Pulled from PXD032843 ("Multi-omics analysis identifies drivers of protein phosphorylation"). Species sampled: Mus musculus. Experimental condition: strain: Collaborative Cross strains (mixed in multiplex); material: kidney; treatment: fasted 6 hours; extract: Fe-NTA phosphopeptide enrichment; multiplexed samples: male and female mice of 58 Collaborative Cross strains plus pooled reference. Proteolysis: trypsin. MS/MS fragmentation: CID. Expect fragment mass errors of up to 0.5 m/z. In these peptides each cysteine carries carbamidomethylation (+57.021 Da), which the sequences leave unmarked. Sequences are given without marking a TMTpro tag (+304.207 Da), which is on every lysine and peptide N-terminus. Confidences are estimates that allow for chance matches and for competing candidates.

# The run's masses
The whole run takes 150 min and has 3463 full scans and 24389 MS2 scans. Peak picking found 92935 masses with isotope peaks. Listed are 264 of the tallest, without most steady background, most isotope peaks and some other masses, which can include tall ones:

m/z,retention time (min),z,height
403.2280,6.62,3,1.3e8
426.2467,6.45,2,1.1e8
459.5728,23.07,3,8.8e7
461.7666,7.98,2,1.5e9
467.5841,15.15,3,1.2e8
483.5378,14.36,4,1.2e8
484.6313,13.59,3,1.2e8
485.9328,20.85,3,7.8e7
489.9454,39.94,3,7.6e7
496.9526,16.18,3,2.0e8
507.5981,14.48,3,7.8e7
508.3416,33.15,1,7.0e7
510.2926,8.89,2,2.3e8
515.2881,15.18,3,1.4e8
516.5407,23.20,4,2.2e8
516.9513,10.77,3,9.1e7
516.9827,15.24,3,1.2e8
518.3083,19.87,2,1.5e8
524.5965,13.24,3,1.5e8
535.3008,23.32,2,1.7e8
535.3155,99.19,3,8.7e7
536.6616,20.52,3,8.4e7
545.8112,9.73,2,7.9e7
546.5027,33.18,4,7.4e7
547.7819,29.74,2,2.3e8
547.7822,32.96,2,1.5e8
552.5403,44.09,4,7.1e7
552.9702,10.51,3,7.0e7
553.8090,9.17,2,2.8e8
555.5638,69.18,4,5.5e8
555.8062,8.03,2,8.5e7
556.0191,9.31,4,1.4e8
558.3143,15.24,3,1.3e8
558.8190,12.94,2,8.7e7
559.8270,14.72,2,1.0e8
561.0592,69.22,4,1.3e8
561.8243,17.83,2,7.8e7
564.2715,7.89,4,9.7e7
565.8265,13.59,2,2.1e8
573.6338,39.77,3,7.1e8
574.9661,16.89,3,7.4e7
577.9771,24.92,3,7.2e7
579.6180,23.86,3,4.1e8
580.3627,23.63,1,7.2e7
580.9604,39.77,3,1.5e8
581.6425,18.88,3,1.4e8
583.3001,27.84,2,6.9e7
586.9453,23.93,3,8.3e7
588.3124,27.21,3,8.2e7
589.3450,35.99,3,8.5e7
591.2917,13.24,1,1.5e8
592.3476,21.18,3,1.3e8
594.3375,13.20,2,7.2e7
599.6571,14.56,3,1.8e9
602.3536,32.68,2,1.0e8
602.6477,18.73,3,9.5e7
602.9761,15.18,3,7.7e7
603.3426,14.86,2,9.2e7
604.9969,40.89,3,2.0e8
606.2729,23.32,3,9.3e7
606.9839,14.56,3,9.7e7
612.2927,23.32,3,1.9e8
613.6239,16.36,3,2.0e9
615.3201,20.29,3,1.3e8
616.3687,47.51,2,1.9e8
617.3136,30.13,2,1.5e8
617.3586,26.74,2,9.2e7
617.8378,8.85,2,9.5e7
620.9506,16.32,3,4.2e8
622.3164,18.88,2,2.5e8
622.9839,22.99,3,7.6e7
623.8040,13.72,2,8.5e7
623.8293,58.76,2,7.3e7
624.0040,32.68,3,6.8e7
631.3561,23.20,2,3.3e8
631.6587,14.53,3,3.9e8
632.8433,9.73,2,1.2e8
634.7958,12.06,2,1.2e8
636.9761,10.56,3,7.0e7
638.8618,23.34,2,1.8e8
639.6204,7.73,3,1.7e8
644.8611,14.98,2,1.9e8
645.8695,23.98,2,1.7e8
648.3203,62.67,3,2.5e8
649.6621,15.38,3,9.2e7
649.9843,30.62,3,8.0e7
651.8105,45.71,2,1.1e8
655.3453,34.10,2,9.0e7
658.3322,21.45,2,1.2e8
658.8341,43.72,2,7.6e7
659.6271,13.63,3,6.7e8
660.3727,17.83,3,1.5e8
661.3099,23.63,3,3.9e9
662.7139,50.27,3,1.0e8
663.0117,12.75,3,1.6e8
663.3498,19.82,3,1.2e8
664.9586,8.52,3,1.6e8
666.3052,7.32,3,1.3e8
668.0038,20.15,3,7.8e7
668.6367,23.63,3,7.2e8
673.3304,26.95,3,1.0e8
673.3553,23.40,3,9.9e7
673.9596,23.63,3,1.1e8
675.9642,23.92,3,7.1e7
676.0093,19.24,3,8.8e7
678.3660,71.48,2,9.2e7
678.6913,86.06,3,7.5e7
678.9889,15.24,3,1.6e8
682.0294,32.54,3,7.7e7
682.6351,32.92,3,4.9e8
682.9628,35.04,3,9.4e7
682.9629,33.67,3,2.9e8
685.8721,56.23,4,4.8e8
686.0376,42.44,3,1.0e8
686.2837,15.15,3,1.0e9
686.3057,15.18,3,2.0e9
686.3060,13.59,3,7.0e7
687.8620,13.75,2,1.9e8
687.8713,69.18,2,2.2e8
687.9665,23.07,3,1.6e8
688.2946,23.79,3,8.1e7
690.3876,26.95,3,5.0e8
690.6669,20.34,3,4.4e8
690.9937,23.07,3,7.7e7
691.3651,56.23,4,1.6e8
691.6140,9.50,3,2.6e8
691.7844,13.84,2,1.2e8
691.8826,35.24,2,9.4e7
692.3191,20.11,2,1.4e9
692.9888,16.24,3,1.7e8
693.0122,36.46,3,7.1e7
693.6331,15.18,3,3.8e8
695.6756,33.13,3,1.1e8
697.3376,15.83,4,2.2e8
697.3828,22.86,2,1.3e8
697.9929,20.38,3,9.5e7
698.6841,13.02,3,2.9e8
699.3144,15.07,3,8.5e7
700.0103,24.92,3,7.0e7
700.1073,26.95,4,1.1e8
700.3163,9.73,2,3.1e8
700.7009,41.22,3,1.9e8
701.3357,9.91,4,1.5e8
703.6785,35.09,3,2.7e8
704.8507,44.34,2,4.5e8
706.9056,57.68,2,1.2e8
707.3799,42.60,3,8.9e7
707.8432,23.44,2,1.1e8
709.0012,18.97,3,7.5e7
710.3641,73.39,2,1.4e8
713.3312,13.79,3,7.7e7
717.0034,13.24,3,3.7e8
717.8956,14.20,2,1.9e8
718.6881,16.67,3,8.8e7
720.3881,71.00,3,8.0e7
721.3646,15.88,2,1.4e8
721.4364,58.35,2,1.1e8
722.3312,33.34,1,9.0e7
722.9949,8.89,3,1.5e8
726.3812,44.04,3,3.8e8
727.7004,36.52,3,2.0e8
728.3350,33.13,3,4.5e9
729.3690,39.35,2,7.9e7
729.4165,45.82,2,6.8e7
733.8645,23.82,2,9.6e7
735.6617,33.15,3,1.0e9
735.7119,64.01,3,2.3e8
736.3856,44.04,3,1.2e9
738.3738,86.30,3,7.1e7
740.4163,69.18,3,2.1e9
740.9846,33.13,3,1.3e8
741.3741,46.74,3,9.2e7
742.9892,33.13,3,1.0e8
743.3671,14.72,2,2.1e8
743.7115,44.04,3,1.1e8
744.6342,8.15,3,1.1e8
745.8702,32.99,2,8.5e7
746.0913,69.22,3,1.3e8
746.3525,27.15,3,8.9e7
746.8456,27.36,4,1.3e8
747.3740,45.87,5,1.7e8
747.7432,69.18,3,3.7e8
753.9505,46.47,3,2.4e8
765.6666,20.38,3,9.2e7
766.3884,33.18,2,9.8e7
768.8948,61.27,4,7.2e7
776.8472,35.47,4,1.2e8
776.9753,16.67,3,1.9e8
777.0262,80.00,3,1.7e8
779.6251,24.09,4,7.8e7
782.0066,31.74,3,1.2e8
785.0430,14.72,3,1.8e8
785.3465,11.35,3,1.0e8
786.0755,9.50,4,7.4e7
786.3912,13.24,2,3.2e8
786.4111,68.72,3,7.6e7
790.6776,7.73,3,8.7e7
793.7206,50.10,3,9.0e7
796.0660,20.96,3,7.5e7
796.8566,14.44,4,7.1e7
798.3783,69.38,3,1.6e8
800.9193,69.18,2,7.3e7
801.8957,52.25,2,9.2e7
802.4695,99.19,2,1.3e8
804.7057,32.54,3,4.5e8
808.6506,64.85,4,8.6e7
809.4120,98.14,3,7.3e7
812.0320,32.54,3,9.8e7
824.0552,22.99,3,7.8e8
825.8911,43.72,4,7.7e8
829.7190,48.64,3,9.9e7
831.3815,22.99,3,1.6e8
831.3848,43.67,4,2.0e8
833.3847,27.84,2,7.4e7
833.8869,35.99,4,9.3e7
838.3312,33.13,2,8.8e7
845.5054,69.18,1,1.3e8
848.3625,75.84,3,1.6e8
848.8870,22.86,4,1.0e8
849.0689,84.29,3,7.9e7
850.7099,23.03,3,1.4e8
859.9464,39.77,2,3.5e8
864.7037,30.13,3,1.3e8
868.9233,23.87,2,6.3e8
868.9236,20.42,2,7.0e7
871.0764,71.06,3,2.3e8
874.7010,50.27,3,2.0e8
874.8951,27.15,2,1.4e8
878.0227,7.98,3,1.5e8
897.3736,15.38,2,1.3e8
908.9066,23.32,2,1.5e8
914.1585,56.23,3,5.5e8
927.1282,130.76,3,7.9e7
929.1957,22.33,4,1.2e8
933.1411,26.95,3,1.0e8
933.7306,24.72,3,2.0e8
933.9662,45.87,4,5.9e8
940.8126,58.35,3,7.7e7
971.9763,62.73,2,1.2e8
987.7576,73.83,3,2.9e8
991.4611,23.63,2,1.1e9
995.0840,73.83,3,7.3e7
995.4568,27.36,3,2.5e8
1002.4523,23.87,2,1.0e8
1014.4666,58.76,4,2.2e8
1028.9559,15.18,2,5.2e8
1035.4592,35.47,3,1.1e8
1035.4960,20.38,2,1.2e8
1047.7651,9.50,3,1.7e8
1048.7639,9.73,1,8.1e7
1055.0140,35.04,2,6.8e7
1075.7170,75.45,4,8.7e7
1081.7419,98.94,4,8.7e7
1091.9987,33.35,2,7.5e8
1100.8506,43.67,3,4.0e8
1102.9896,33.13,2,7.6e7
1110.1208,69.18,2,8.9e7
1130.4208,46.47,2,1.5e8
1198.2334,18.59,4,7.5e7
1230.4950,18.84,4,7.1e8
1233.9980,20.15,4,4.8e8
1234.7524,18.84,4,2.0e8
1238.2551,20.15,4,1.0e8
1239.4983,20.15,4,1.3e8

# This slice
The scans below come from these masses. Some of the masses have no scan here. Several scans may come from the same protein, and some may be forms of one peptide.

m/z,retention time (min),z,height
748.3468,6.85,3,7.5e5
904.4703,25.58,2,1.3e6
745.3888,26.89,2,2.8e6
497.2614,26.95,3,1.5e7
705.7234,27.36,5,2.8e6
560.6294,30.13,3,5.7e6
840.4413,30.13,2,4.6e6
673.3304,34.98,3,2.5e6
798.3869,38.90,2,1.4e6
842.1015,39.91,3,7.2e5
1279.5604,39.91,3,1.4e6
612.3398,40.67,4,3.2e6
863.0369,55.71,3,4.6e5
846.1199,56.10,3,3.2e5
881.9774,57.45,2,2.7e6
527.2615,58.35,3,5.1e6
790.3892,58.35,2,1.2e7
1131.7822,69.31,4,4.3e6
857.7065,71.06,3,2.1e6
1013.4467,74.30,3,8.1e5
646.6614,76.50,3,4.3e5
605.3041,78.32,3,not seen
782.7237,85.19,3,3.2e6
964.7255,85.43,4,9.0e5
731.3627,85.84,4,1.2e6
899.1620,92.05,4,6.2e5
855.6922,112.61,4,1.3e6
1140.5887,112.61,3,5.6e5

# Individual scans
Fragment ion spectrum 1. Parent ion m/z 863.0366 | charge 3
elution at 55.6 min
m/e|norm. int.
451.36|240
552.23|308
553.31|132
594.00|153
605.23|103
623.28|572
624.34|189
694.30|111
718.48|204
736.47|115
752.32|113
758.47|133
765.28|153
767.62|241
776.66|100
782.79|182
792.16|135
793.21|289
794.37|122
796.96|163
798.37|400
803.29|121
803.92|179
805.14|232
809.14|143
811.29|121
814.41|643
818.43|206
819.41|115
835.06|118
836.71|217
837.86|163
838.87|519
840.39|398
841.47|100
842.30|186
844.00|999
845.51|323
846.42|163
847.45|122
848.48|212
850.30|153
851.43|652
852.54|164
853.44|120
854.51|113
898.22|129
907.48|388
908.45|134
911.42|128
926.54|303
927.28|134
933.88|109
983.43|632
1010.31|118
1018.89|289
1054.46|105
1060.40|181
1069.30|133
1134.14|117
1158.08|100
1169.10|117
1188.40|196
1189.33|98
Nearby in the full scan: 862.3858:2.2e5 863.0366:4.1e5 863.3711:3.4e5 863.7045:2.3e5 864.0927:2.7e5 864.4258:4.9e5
Top candidate: GWS[+79.9663]ESEQSEEFGGGIATM[+15.9949]ER
Probability correct: 0.55
Next best: GWSES[+79.9663]EQSEEFGGGIATM[+15.9949]ER 0.30; GWSESEQS[+79.9663]EEFGGGIATM[+15.9949]ER 0.15
Protein: LIM domain and actin-binding protein 1 (Lima1, Q9ERG0)
Fragment assignments, taking the likeliest candidate: y3 451.36, y4 552.23, y4 13C 553.31, y5-H2O 605.23, y5 623.28, y5 13C 624.34, b10-H3PO4++ or y6-H2O 718.48, y6 736.47, b10++ 767.62, y7 793.21, y7 13C 794.37, y8 850.30, y9 907.48, y9 13C 908.45, b14++ 926.54, b15-H3PO4++ 933.88, y10 1054.46, b6 1060.40, b19-H3PO4++ 1158.08, b7 1188.40, b7 13C 1189.33

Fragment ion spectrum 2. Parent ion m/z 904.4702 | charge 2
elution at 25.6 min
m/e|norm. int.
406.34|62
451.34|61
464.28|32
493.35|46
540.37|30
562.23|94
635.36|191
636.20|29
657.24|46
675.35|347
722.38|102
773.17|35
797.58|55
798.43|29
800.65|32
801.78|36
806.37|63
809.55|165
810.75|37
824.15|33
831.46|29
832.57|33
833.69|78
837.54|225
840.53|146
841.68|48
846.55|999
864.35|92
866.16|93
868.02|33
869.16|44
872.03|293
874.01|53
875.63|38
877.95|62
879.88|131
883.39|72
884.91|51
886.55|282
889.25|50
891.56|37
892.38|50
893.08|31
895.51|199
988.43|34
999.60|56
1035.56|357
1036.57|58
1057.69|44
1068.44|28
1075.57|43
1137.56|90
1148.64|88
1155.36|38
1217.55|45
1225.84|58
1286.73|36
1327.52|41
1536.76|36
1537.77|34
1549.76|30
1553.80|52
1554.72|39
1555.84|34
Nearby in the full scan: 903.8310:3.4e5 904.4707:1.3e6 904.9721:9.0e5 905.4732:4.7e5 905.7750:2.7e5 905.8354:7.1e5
Top candidate: TSS[+79.9663]LPESSPSK
Probability correct: 0.95
Protein: LIM domain and actin-binding protein 1 (Lima1, Q9ERG0)
Fragment assignments: b1 406.34, y1 451.34, b2 493.35, b3-H3PO4 562.23, y3 635.36, y3 13C 636.20, b4-H3PO4 675.35, y4 722.38, y5 809.55, y5 13C 810.75, p-H2O++ 895.51, b7-H3PO4 988.43, b6 999.60, y7 1035.56, y7 13C 1036.57, b7-H2O 1068.44, b8-H3PO4 1075.57, y8 1148.64, y9-H3PO4 1217.55

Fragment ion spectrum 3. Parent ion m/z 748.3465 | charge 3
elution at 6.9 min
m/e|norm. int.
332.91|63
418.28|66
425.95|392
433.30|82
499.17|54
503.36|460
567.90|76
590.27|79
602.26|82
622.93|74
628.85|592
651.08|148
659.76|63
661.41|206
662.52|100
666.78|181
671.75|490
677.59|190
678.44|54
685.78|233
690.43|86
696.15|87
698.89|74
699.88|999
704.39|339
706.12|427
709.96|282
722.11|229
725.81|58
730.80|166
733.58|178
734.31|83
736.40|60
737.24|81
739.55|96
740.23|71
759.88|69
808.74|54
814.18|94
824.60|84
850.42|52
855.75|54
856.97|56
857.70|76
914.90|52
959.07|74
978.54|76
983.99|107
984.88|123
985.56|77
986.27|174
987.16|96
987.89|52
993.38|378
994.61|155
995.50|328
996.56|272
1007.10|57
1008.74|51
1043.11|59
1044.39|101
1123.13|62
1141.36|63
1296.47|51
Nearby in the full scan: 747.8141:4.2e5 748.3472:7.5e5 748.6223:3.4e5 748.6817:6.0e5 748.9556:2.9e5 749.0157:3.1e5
Top candidate: unassigned

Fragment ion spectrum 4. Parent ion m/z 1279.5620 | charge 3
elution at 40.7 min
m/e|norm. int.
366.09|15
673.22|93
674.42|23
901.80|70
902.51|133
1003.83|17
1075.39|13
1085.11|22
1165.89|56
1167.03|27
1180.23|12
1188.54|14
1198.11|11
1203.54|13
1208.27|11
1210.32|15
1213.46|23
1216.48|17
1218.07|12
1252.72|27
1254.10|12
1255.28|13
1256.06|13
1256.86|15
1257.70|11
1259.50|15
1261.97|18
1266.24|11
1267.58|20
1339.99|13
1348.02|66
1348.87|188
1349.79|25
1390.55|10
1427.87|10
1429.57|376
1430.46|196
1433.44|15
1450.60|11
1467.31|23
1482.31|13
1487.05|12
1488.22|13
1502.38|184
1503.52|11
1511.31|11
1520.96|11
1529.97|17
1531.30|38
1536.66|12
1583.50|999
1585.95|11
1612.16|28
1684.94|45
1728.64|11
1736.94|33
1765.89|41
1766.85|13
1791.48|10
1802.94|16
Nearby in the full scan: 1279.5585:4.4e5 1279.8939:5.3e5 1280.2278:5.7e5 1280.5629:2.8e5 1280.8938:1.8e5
Top candidate: TYDAAS[+79.9663]YLCDAAFDEVRMSACAMGSSTMGRR at M+2
Probability correct: 0.15
Next best: T[+79.9663]YDAASYLCDAAFDEVRMSACAMGSSTMGRR at M+2 0.05; TY[+79.9663]DAASYLCDAAFDEVRMSACAMGSSTMGRR at M+2 0.05; TYDAASY[+79.9663]LCDAAFDEVRMSACAMGSSTMGRR at M+2 0.05
Protein: Lamina-associated polypeptide 2, isoforms alpha/zeta (Tmpo, Q61033), if the peptide is right
Fragment assignments, taking the likeliest candidate: y11 1213.46, b9 1429.57, b9 13C 1430.46, y14 1502.38, y14 13C 1503.52

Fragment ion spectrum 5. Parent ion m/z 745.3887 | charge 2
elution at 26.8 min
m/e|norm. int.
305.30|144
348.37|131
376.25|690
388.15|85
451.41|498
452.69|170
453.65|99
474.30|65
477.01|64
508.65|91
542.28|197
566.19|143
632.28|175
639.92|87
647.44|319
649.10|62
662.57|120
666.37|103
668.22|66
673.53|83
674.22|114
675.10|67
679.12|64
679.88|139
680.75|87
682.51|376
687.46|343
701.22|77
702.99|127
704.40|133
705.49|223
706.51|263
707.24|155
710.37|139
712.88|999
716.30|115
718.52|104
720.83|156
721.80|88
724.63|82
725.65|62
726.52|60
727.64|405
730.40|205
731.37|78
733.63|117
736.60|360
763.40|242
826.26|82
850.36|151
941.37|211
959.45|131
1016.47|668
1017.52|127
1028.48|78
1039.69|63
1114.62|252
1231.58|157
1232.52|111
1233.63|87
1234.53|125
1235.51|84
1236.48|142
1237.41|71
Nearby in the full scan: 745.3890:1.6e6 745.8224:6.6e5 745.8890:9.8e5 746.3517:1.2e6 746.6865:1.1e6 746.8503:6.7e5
Top candidate: APS[+79.9663]FHDK
Probability correct: 0.99
Protein: Cytochrome c oxidase subunit 7B, mitochondrial (Cox7b, P56393)
Fragment assignments: a1 348.37, b1 376.25, y1 451.41, b3-H3PO4 542.28, y2 566.19, p-H2O++ 736.60, y4 850.36, b6-H3PO4 941.37, y6-H3PO4 1016.47, b6 1039.69, y6 1114.62

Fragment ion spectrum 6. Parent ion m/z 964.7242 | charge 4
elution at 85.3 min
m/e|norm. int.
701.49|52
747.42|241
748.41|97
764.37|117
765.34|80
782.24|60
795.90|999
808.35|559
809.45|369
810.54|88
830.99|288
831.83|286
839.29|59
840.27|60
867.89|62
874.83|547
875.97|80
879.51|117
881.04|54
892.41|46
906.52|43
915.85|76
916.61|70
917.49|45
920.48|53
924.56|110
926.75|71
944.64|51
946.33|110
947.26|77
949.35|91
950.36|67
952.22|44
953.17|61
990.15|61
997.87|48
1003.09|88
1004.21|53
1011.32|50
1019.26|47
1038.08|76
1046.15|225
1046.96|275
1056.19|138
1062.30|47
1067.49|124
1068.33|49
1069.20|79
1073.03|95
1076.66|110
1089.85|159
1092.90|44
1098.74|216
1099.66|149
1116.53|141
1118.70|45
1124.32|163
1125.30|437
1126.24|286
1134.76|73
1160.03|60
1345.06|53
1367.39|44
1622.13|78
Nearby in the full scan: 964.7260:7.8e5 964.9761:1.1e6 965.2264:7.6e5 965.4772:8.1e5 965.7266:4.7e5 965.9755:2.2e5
Top candidate: DEVVS[+79.9663]PLPSALQGSSGSLSAPPAASVTSAPSTSSSSR
Probability correct: 0.85
Protein: 7SK snRNA methylphosphate capping enzyme (Mepce, Q8K3A9)
Fragment assignments: b4 747.42, b4 13C 748.41, y8 808.35, y8 13C 809.45, y18++ 830.99, y19++ 874.83, y9 879.51, y22++ 1003.09, b6 1011.32, b18-H2O++ 1046.15, y23++ 1046.96, y11 1067.49, y11 13C 1068.33, y24++ or b19-H2O++ 1089.85, b19++ 1098.74, y25++ 1118.70, b20-H2O++ 1125.30

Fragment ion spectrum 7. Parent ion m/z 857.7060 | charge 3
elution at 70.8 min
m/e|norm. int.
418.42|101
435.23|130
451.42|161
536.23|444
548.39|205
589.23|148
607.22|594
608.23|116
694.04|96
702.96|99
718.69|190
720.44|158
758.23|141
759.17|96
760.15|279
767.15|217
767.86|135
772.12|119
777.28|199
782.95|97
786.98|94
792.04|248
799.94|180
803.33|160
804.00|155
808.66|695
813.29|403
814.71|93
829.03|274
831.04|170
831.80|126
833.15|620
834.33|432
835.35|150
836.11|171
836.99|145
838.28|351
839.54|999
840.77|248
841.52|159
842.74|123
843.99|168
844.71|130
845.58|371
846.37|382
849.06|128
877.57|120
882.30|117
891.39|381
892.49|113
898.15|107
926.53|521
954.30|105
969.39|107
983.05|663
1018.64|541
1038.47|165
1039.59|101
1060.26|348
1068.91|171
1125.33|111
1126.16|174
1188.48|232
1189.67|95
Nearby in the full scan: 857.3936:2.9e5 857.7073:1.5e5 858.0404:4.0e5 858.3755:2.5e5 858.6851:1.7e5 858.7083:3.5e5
Top candidate: GWS[+79.9663]ESEQSEEFGGGIATMER
Probability correct: 0.65
Next best: GWSES[+79.9663]EQSEEFGGGIATMER 0.35
Protein: LIM domain and actin-binding protein 1 (Lima1, Q9ERG0)
Fragment assignments, taking the likeliest candidate: y3 435.23, y4 536.23, b2 548.39, y5 607.22, y5 13C 608.23, y6 720.44, y7 777.28, b11-H3PO4++ 792.04, y8 834.33, y8 13C 835.35, b13-H3PO4++ 849.06, b14-H3PO4++ 877.57, y9 891.39, y9 13C 892.49, b14++ 926.53, b16-H3PO4++ 969.39, b15++ 983.05, b16++ 1018.64, y10 1038.47, y10 13C 1039.59, b6 or b17-H2O++ 1060.26, b17++ 1068.91, b7 1188.48, b7 13C 1189.67

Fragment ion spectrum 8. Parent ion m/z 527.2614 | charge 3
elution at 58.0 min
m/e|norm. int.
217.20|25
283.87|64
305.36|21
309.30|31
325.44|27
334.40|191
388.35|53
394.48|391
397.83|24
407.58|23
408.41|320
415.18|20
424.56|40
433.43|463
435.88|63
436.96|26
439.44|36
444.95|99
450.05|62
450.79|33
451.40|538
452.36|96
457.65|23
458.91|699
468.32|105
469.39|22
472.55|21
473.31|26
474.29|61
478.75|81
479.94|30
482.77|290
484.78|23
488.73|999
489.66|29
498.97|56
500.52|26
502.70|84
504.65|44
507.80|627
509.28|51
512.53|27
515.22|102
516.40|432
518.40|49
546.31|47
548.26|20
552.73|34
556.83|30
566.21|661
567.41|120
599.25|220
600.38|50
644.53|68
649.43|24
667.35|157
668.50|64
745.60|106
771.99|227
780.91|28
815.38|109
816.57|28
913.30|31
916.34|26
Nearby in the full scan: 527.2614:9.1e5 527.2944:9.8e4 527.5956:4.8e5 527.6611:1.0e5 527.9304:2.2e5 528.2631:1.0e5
Top candidate: YMS[+79.9663]FTDK
Probability correct: 0.95
Protein: Serine/threonine-protein kinase PAK 1 (Pak1, O88643)
Fragment assignments: y3++ 334.40, y1 451.40, y1 13C 452.36, b5-H3PO4++ 458.91, b1 468.32, b1 13C 469.39, b5++ 507.80, b6-H3PO4++ 516.40, y2 566.21, y2 13C 567.41, b2 599.25, b2 13C 600.38, y3 667.35, y3 13C 668.50, b4-H3PO4 815.38, b4-H3PO4 13C 816.57, b4 913.30, b5-H3PO4 916.34

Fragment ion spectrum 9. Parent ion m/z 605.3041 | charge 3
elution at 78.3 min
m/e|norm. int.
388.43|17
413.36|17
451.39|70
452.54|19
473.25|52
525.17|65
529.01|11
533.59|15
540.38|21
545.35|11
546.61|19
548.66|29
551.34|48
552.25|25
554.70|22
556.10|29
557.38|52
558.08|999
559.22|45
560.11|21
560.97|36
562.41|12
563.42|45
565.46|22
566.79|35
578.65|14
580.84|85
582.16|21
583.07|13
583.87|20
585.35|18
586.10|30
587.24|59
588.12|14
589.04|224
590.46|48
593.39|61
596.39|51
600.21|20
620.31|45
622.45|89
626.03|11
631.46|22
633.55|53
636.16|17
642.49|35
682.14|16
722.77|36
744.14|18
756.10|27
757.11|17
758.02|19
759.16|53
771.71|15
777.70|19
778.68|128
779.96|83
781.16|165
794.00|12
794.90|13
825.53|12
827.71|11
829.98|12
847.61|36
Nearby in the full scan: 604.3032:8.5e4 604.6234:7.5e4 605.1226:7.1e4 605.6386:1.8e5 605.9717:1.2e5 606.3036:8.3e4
Top candidate: unassigned

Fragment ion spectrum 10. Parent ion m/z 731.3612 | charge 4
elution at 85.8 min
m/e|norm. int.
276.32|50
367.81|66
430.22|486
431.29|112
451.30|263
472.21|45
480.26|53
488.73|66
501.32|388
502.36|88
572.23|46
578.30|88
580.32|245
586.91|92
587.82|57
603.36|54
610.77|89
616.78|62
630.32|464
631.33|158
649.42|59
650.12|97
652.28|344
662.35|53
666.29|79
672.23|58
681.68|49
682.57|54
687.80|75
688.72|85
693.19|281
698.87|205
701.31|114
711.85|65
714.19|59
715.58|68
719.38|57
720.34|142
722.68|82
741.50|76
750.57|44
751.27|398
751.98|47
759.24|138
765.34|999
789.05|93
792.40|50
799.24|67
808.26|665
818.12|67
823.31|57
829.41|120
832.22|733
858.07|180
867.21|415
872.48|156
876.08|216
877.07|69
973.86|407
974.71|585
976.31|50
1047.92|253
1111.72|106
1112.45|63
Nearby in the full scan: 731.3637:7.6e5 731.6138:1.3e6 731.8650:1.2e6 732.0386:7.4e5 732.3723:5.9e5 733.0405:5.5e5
Top candidate: SNS[+79.9663]APLIHGLSDSSPVFQAEAPSAR
Probability correct: 0.65
Next best: S[+79.9663]NSAPLIHGLSDSSPVFQAEAPSAR 0.30
Protein: P2R1A-PPP2R2A-interacting phosphatase regulator 1 (Pabir1, Q9DB52)
Fragment assignments, taking the likeliest candidate: y4 430.22, y4 13C 431.29, y9++ 488.73, y5 501.32, y5 13C 502.36, y11++ 586.91, y6 630.32, b11-H3PO4++ 682.57, y7 701.31, b12++ 789.05, y8 829.41, b13++ 832.22, b14++ 876.08, b16++ 973.86, b17++ 1047.92, b18++ 1111.72

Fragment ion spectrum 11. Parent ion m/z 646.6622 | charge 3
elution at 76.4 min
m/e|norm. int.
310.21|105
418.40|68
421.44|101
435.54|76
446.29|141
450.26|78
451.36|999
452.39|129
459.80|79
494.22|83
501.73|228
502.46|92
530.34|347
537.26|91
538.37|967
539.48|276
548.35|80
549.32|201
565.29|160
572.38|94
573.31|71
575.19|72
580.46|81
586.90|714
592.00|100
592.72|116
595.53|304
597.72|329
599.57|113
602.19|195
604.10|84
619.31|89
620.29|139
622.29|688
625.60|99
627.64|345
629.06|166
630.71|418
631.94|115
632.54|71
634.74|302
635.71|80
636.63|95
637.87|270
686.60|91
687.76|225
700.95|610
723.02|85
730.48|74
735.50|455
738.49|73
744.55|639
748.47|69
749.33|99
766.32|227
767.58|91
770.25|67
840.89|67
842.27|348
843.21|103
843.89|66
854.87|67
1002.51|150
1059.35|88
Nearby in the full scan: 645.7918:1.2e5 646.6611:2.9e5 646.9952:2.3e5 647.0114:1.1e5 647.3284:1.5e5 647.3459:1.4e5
Top candidate: CS[+79.9663]PLCGLDLSK
Probability correct: 0.99
Protein: Hypermethylated in cancer 1 protein (Hic1, Q9R1Y5)
Fragment assignments: y1 451.36, y1 13C 452.39, y6-H2O++ 459.80, b5++ 501.73, b6++ 530.34, y2 538.37, y2 13C 539.48, b7++ 586.90, b8-H3PO4++ 595.53, b9++ 700.95, b10-H2O++ 735.50, b10++ 744.55, y4-H2O 748.47, y4 766.32, b4 842.27, b4 13C 843.21, b5 1002.51, b6 1059.35

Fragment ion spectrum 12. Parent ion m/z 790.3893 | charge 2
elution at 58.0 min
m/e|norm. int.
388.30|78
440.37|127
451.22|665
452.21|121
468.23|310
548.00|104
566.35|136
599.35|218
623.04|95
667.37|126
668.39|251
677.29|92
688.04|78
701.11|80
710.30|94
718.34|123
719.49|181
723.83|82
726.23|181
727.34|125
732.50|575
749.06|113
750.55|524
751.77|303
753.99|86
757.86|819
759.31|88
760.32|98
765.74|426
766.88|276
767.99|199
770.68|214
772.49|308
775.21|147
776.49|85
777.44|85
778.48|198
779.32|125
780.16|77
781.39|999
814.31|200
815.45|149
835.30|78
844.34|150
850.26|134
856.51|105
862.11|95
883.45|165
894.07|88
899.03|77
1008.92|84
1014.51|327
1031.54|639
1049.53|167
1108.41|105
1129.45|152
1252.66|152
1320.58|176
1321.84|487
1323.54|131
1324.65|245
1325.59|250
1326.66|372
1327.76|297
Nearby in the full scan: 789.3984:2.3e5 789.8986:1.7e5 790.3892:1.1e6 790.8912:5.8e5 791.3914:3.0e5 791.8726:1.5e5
The same neutral mass as scan 8, in a different charge state and at about the same time. Shared peaks include that scan's b1, b2, y1, y2 and y3.
Top candidate: YMS[+79.9663]FTDK
Probability correct: 0.99
Protein: Serine/threonine-protein kinase PAK 1 (Pak1, O88643)
Fragment assignments: a1 440.37, y1 451.22, y1 13C 452.21, b1 468.23, y2 566.35, b2 599.35, y3 667.37, b3-H3PO4 668.39, p-H2O++ 781.39, y4 814.31, y5-H3PO4 883.45, y6-H3PO4 or b5 1014.51, b6-H3PO4 1031.54, b6 1129.45

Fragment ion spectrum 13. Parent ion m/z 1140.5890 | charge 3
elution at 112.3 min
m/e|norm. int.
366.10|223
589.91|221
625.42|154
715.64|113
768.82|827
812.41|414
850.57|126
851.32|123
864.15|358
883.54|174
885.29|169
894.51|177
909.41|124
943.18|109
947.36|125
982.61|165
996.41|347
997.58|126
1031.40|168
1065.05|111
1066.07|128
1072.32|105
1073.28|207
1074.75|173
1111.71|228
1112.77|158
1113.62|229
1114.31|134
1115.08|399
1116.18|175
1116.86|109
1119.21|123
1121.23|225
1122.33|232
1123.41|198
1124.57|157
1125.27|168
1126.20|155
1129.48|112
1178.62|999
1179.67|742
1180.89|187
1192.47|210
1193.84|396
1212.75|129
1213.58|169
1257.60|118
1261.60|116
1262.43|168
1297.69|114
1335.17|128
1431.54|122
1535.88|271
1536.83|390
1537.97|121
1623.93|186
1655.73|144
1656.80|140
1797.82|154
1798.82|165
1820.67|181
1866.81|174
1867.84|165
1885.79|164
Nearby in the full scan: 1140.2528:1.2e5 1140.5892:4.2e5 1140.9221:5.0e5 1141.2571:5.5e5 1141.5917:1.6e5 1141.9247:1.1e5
Top candidate: VSTTTDSPVS[+79.9663]PAQAASPFIPVDELSSK
Probability correct: 0.80
Next best: VSTTTDS[+79.9663]PVSPAQAASPFIPVDELSSK 0.05
Protein: P2R1A-PPP2R2A-interacting phosphatase regulator 1 (Pabir1, Q9DB52)
Fragment assignments, taking the likeliest candidate: y8++ 589.91, y3 625.42, y11++ 768.82, y12++ 812.41, b15-H3PO4++ or y5-NH3 850.57, b14++ 864.15, b6 909.41, b16++ 943.18, y15++ 947.36, b7 996.41, b7 13C 997.58, y17++ 1031.40, b18++ 1065.05, b20-H3PO4++ 1121.23, y8 1178.62, y8 13C 1179.67, b9 1192.47, y20++ 1212.75, b10-H3PO4 1261.60, y11 1535.88, b13 1655.73, b13 13C 1656.80, b15 1797.82, b15 13C 1798.82, b16-H2O 1866.81, b16-H2O 13C 1867.84

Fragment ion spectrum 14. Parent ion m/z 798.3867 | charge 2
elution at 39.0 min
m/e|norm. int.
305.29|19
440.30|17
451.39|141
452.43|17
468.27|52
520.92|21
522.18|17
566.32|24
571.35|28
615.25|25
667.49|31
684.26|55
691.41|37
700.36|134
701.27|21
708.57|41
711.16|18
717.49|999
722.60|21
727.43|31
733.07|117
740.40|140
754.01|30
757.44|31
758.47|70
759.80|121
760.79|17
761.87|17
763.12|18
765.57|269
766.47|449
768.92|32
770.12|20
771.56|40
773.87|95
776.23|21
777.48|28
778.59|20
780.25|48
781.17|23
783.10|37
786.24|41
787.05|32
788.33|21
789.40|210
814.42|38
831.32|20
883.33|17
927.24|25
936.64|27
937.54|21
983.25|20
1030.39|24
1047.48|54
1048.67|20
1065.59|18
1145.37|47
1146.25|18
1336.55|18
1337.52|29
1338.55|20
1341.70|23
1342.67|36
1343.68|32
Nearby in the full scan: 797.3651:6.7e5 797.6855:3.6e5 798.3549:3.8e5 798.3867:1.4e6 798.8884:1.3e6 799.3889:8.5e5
Compared with scan 12, the neutral mass is about 15.99 Da heavier. The peaks in common include that scan's b1, y1, y2, y3 and y4. Moved by the same mass: that scan's b2 to 615.25, b6 to 1145.37.
Top candidate: YM[+15.9949]S[+79.9663]FTDK
Probability correct: 0.90
Protein: Serine/threonine-protein kinase PAK 1 (Pak1, O88643)
Fragment assignments: a1 440.30, y1 451.39, y1 13C 452.43, b1 468.27, y2 566.32, b2 615.25, y3 667.49, b3-H3PO4 684.26, p-H2O++ 789.40, y4 814.42, b4-H3PO4 831.32, y5-H3PO4 883.33, b6-H3PO4 1047.48, b6-H3PO4 13C 1048.67, b6 1145.37, b6 13C 1146.25

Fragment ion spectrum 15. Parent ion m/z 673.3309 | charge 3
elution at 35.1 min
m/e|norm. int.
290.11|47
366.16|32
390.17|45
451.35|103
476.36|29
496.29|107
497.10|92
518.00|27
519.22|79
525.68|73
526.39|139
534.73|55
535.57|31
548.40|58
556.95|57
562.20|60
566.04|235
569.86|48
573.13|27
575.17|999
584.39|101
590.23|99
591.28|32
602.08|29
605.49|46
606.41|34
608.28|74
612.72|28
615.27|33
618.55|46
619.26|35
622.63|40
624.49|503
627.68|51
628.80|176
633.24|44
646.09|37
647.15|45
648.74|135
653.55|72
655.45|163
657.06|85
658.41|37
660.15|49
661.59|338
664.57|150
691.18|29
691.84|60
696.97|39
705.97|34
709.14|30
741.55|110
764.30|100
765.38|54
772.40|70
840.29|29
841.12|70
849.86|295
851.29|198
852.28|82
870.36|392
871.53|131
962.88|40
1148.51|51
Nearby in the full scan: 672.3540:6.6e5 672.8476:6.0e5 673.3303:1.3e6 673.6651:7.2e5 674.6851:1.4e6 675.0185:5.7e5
Top candidate: SST[+79.9663]PLPTVSSSAENTR
Probability correct: 0.50
Next best: SS[+79.9663]TPLPTVSSSAENTR 0.30; S[+79.9663]STPLPTVSSSAENTR 0.20
Protein: Lamina-associated polypeptide 2, isoforms alpha/zeta (Tmpo, Q61033)
Fragment assignments, taking the likeliest candidate: y3 390.17, y4 519.22, y10++ 526.39, b3-H3PO4 562.20, y11++ or b8-H2O++ 575.17, b8++ 584.39, y5 590.23, y5 13C 591.28, b12-H2O++ 741.55, y7 764.30, y7 13C 765.38, b5-H3PO4 772.40, y8 851.29, y8 13C 852.28, b5 870.36, b5 13C 871.53, y11 1148.51

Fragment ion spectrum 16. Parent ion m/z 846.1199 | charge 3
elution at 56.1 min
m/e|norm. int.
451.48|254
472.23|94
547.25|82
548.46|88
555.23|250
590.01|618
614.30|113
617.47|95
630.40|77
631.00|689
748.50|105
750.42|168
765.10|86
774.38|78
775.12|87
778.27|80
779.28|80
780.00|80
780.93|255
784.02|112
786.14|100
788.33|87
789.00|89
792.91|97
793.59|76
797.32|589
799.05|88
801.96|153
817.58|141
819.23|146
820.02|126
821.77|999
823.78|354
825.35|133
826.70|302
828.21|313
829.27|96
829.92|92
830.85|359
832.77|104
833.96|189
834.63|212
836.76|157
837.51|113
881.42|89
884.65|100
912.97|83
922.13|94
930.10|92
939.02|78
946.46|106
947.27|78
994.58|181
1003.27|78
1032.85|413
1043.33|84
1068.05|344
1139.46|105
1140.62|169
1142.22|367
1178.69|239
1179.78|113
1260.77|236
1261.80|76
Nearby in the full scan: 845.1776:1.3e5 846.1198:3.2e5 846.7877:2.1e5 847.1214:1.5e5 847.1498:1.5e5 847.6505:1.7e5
Top candidate: ELPPRPDS[+79.9663]PPGAGPAVYK
Probability correct: 0.99
Protein: Hypermethylated in cancer 1 protein (Hic1, Q9R1Y5)
Fragment assignments: y1 451.48, b2 547.25, b8-H3PO4++ 590.01, y2 614.30, y10++ 631.00, b14-H3PO4++ or b13++ 828.21, y5 881.42, b6 or b17-H3PO4++ 994.58, y17-H3PO4++ 1003.27, b8-H3PO4 1178.69, b8-H3PO4 13C 1179.78, y10 1260.77, y10 13C 1261.80

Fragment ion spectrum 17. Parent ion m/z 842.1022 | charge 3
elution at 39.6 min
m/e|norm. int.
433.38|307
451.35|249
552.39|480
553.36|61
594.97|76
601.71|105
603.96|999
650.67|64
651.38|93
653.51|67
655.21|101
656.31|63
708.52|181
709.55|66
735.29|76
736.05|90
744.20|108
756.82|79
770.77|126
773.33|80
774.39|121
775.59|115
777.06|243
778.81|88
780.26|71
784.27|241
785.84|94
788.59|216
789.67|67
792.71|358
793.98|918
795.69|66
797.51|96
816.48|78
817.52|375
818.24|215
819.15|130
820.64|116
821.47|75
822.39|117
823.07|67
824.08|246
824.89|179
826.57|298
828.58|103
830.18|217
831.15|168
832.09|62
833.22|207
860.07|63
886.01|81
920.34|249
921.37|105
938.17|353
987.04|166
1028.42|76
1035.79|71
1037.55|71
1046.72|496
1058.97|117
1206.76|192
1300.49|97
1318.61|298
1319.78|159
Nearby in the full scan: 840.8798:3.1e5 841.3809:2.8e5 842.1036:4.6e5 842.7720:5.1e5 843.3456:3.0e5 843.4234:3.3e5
Top candidate: QPGS[+79.9663]PSPPSVPESGQGVTK
Probability correct: 0.90
Next best: QPGSPS[+79.9663]PPSVPESGQGVTK 0.05
Protein: Zinc finger protein 385A (Znf385a, Q8VD12)
Fragment assignments, taking the likeliest candidate: b1 or y1-H2O 433.38, y1 451.35, y2 552.39, y2 13C 553.36, y9-H2O++ 594.97, y9++ 603.96, y3 651.38, y10++ 653.51, y4 708.52, y4 13C 709.55, b12++ 773.33, y13++ 793.98, b13++ 816.48, y14-H2O++ 828.58, b15-H3PO4++ 860.07, y15++ 886.01, b17++ 987.04, b18-H2O++ 1028.42, y18++ 1046.72, y9 1206.76, b10 1318.61, b10 13C 1319.78

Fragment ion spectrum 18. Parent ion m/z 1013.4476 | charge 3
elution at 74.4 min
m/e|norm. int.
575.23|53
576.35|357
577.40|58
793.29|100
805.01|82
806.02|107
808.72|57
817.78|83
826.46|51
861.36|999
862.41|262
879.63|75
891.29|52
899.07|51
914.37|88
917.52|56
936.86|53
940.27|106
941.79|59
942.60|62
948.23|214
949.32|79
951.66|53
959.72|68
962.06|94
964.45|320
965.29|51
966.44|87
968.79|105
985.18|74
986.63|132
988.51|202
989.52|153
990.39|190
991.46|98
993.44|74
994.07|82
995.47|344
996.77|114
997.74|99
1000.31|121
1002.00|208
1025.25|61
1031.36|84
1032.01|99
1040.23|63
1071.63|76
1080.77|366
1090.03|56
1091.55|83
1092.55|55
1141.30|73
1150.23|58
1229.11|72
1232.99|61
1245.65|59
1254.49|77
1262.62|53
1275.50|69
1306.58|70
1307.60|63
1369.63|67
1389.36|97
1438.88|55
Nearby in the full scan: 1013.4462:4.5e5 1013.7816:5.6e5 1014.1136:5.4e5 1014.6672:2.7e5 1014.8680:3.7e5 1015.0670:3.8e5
Top candidate: TGLPS[+79.9663]GDELDSFETNTEPDCNISR
Probability correct: 0.85
Protein: Rho guanine nucleotide exchange factor 28 (Arhgef28, P97433)
Fragment assignments: b3 576.35, b3 13C 577.40, b12-H2O++ 793.29, b13-H3PO4++ 817.78, y7 861.36, y7 13C 862.41, b7-H3PO4 914.37, b14++ 917.52, y8 990.39, y8 13C 991.46, y18++ 1071.63, b17-H2O++ 1080.77, y9 1091.55, y9 13C 1092.55, b9 1254.49, b20++ 1275.50, y11 1306.58, y11 13C 1307.60, b10 1369.63, b22++ 1389.36

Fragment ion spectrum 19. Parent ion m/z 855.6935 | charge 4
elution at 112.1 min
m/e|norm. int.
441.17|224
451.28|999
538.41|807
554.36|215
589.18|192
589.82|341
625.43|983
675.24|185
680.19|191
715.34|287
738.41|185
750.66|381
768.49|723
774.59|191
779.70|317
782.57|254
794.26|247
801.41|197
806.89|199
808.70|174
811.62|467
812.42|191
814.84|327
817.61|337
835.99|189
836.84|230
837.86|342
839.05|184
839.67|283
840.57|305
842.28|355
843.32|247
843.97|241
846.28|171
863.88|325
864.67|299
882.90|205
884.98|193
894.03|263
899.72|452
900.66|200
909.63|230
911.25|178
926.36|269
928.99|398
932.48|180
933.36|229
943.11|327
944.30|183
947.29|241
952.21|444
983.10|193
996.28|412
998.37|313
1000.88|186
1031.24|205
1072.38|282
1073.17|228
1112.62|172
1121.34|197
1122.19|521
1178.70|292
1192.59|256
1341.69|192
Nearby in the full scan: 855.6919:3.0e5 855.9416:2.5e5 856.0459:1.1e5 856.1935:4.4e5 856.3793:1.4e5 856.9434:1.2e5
Top candidate: VSTTTDSPVS[+79.9663]PAQAASPFIPVDELSSK
Probability correct: 0.85
Next best: VSTTTDS[+79.9663]PVSPAQAASPFIPVDELSSK 0.10
Protein: P2R1A-PPP2R2A-interacting phosphatase regulator 1 (Pabir1, Q9DB52)
Fragment assignments, taking the likeliest candidate: y1 451.28, y2 538.41, y8++ 589.82, y3 625.43, y4 738.41, y11++ 768.49, b13-H3PO4++ 779.70, b14++ 863.88, y14++ 882.90, b16-H3PO4++ 894.03, b15++ 899.72, b6 909.63, b16++ 943.11, y15++ 947.29, y17++ 1031.24, b19-H2O++ 1112.62, y8 1178.70, b9 1192.59, b10-H2O or b23++ 1341.69

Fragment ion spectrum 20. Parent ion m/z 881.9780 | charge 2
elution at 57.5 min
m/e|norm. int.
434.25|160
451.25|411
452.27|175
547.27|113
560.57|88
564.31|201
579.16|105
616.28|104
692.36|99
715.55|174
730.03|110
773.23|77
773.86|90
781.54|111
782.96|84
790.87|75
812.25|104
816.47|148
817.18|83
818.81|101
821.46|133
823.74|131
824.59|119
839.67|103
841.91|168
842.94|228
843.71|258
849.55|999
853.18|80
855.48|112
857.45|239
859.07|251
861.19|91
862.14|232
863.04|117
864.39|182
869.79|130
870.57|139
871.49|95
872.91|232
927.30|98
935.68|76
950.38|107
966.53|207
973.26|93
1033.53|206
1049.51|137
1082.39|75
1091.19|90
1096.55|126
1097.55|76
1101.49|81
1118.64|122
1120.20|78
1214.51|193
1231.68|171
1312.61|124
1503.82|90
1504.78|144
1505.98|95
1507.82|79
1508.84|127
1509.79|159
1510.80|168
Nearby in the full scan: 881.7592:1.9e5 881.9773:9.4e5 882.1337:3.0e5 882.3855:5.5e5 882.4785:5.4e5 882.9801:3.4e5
Top candidate: ELS[+79.9663]VEEQIK
Probability correct: 0.99
Protein: LIM domain and actin-binding protein 1 (Lima1, Q9ERG0)
Fragment assignments: b1 434.25, y1 451.25, b2 547.27, y2 564.31, b3-H3PO4 616.28, y3 692.36, y4 821.46, p-H2O++ 872.91, y5 950.38, y6 1049.51, b7-H3PO4 1101.49, y7-H3PO4 1118.64, b8-H3PO4 1214.51, y8-H3PO4 1231.68, b8 1312.61

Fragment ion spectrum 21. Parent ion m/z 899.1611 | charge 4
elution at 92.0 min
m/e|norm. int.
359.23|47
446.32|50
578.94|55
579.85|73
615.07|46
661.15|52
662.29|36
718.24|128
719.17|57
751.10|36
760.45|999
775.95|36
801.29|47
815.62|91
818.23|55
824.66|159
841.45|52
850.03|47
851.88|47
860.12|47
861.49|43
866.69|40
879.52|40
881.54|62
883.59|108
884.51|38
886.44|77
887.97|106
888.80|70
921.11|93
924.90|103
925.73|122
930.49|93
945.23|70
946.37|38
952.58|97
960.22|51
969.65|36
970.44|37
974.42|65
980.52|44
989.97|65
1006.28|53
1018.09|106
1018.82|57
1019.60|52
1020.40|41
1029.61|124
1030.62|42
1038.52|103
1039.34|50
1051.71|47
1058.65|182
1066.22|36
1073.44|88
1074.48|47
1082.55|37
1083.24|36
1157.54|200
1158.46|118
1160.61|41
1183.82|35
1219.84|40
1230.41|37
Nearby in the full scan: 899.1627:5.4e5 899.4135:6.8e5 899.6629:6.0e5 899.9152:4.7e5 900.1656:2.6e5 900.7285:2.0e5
Top candidate: SSS[+79.9663]LDALVADSEGEGGSEPPICYAVGSQSSPR
Probability correct: 0.35
Next best: SS[+79.9663]SLDALVADSEGEGGSEPPICYAVGSQSSPR 0.30; S[+79.9663]SSLDALVADSEGEGGSEPPICYAVGSQSSPR 0.20
Protein: Rho guanine nucleotide exchange factor 28 (Arhgef28, P97433)
Fragment assignments, taking the likeliest candidate: y3 359.23, y4 446.32, y7 718.24, y7 13C 719.17, y15++ or b14-H3PO4++ 824.66, b16-H3PO4++ 881.54, y18++ or b17-H3PO4++ 924.90, b16++ 930.49, b6 945.23, b6 13C 946.37, y20++ 1018.09, b18-H2O++ 1029.61, b18++ 1038.52, b7 1058.65, y21-H2O++ 1073.44, y21++ 1082.55, b8 1157.54, b8 13C 1158.46

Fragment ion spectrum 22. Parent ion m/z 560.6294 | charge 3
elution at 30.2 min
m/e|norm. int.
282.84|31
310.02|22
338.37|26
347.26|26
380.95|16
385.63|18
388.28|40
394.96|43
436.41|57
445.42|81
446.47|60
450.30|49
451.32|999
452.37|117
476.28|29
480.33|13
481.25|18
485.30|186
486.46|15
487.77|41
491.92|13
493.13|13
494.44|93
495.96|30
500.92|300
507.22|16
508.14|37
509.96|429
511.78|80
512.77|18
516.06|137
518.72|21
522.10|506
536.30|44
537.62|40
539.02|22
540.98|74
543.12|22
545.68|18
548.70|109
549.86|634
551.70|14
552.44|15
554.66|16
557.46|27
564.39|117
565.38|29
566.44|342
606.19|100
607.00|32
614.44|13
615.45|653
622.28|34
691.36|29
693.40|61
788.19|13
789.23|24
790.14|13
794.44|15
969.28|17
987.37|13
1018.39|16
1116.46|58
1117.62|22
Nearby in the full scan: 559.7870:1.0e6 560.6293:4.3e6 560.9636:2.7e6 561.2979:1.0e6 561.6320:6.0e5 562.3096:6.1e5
Top candidate: TSES[+79.9663]PTELK
Probability correct: 0.98
Protein: Rho guanine nucleotide exchange factor 28 (Arhgef28, P97433)
Fragment assignments: y2++ 282.84, y3++ 347.26, b6-H3PO4++ 445.42, y1 451.32, y1 13C 452.37, b6-H2O++ 485.30, b6++ 494.44, b7-H3PO4++ 509.96, b7-H2O++ 549.86, y2 564.39, y2 13C 565.38, b8-H3PO4++ 566.44, b8-H2O++ 606.19, b8++ 615.45, b3 622.28, b4-H3PO4 691.36, y3 693.40, b4 789.23, b4 13C 790.14, b7 1116.46, b7 13C 1117.62

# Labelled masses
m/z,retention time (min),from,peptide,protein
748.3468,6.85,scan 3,unknown,-
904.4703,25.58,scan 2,TSS[+79.9663]LPESSPSK,Lima1
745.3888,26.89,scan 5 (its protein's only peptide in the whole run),APS[+79.9663]FHDK,Cox7b (rests on one peptide)
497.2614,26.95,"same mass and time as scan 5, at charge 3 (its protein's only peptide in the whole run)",APS[+79.9663]FHDK,Cox7b (rests on one peptide)
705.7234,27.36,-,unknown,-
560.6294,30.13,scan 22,TSES[+79.9663]PTELK,Arhgef28
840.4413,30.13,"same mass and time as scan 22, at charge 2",TSES[+79.9663]PTELK,Arhgef28
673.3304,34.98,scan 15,SST[+79.9663]PLPTVSSSAENTR (site uncertain),Tmpo
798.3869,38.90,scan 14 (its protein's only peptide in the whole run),YM[+15.9949]S[+79.9663]FTDK,Pak1 (rests on one peptide)
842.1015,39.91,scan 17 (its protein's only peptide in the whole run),QPGS[+79.9663]PSPPSVPESGQGVTK (site uncertain),Znf385a (rests on one peptide)
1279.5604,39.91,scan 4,TYDAAS[+79.9663]YLCDAAFDEVRMSACAMGSSTMGRR at M+2 (only a guess),"Tmpo, if the peptide is right"
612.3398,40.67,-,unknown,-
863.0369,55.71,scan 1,GWS[+79.9663]ESEQSEEFGGGIATM[+15.9949]ER (site uncertain),Lima1
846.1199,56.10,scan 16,ELPPRPDS[+79.9663]PPGAGPAVYK,Hic1
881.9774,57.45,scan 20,ELS[+79.9663]VEEQIK,Lima1
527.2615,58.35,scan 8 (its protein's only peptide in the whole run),YMS[+79.9663]FTDK,Pak1 (rests on one peptide)
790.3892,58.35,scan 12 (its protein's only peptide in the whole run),YMS[+79.9663]FTDK,Pak1 (rests on one peptide)
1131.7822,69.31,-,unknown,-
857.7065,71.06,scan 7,GWS[+79.9663]ESEQSEEFGGGIATMER (site uncertain),Lima1
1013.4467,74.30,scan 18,TGLPS[+79.9663]GDELDSFETNTEPDCNISR,Arhgef28
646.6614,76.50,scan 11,CS[+79.9663]PLCGLDLSK,Hic1
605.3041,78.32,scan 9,unknown,-
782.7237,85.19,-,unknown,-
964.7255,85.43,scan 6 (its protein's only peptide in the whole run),DEVVS[+79.9663]PLPSALQGSSGSLSAPPAASVTSAPSTSSSSR,Mepce (rests on one peptide)
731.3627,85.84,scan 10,SNS[+79.9663]APLIHGLSDSSPVFQAEAPSAR (site uncertain),Pabir1
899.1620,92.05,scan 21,SSS[+79.9663]LDALVADSEGEGGSEPPICYAVGSQSSPR (site uncertain),Arhgef28
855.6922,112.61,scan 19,VSTTTDSPVS[+79.9663]PAQAASPFIPVDELSSK (site uncertain),Pabir1
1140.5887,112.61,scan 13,VSTTTDSPVS[+79.9663]PAQAASPFIPVDELSSK (site uncertain),Pabir1

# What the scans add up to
- Scans 1, 2, 7 and 20: 3 peptides of LIM domain and actin-binding protein 1 (Lima1, Q9ERG0). These scans cover residues 365-375, 613-632 and 733-741 of its 753 residues.
- Scans 10, 13 and 19: 2 peptides of P2R1A-PPP2R2A-interacting phosphatase regulator 1 (Pabir1, Q9DB52). These scans cover residues 32-56 and 258-284 of its 284 residues.
- Scans 11 and 16: 2 peptides of Hypermethylated in cancer 1 protein (Hic1, Q9R1Y5). These scans cover residues 236-246 and 263-280 of its 733 residues.
- Scans 18, 21 and 22: 3 peptides of Rho guanine nucleotide exchange factor 28 (Arhgef28, P97433). These scans cover residues 476-531 and 1601-1609 of its 1700 residues.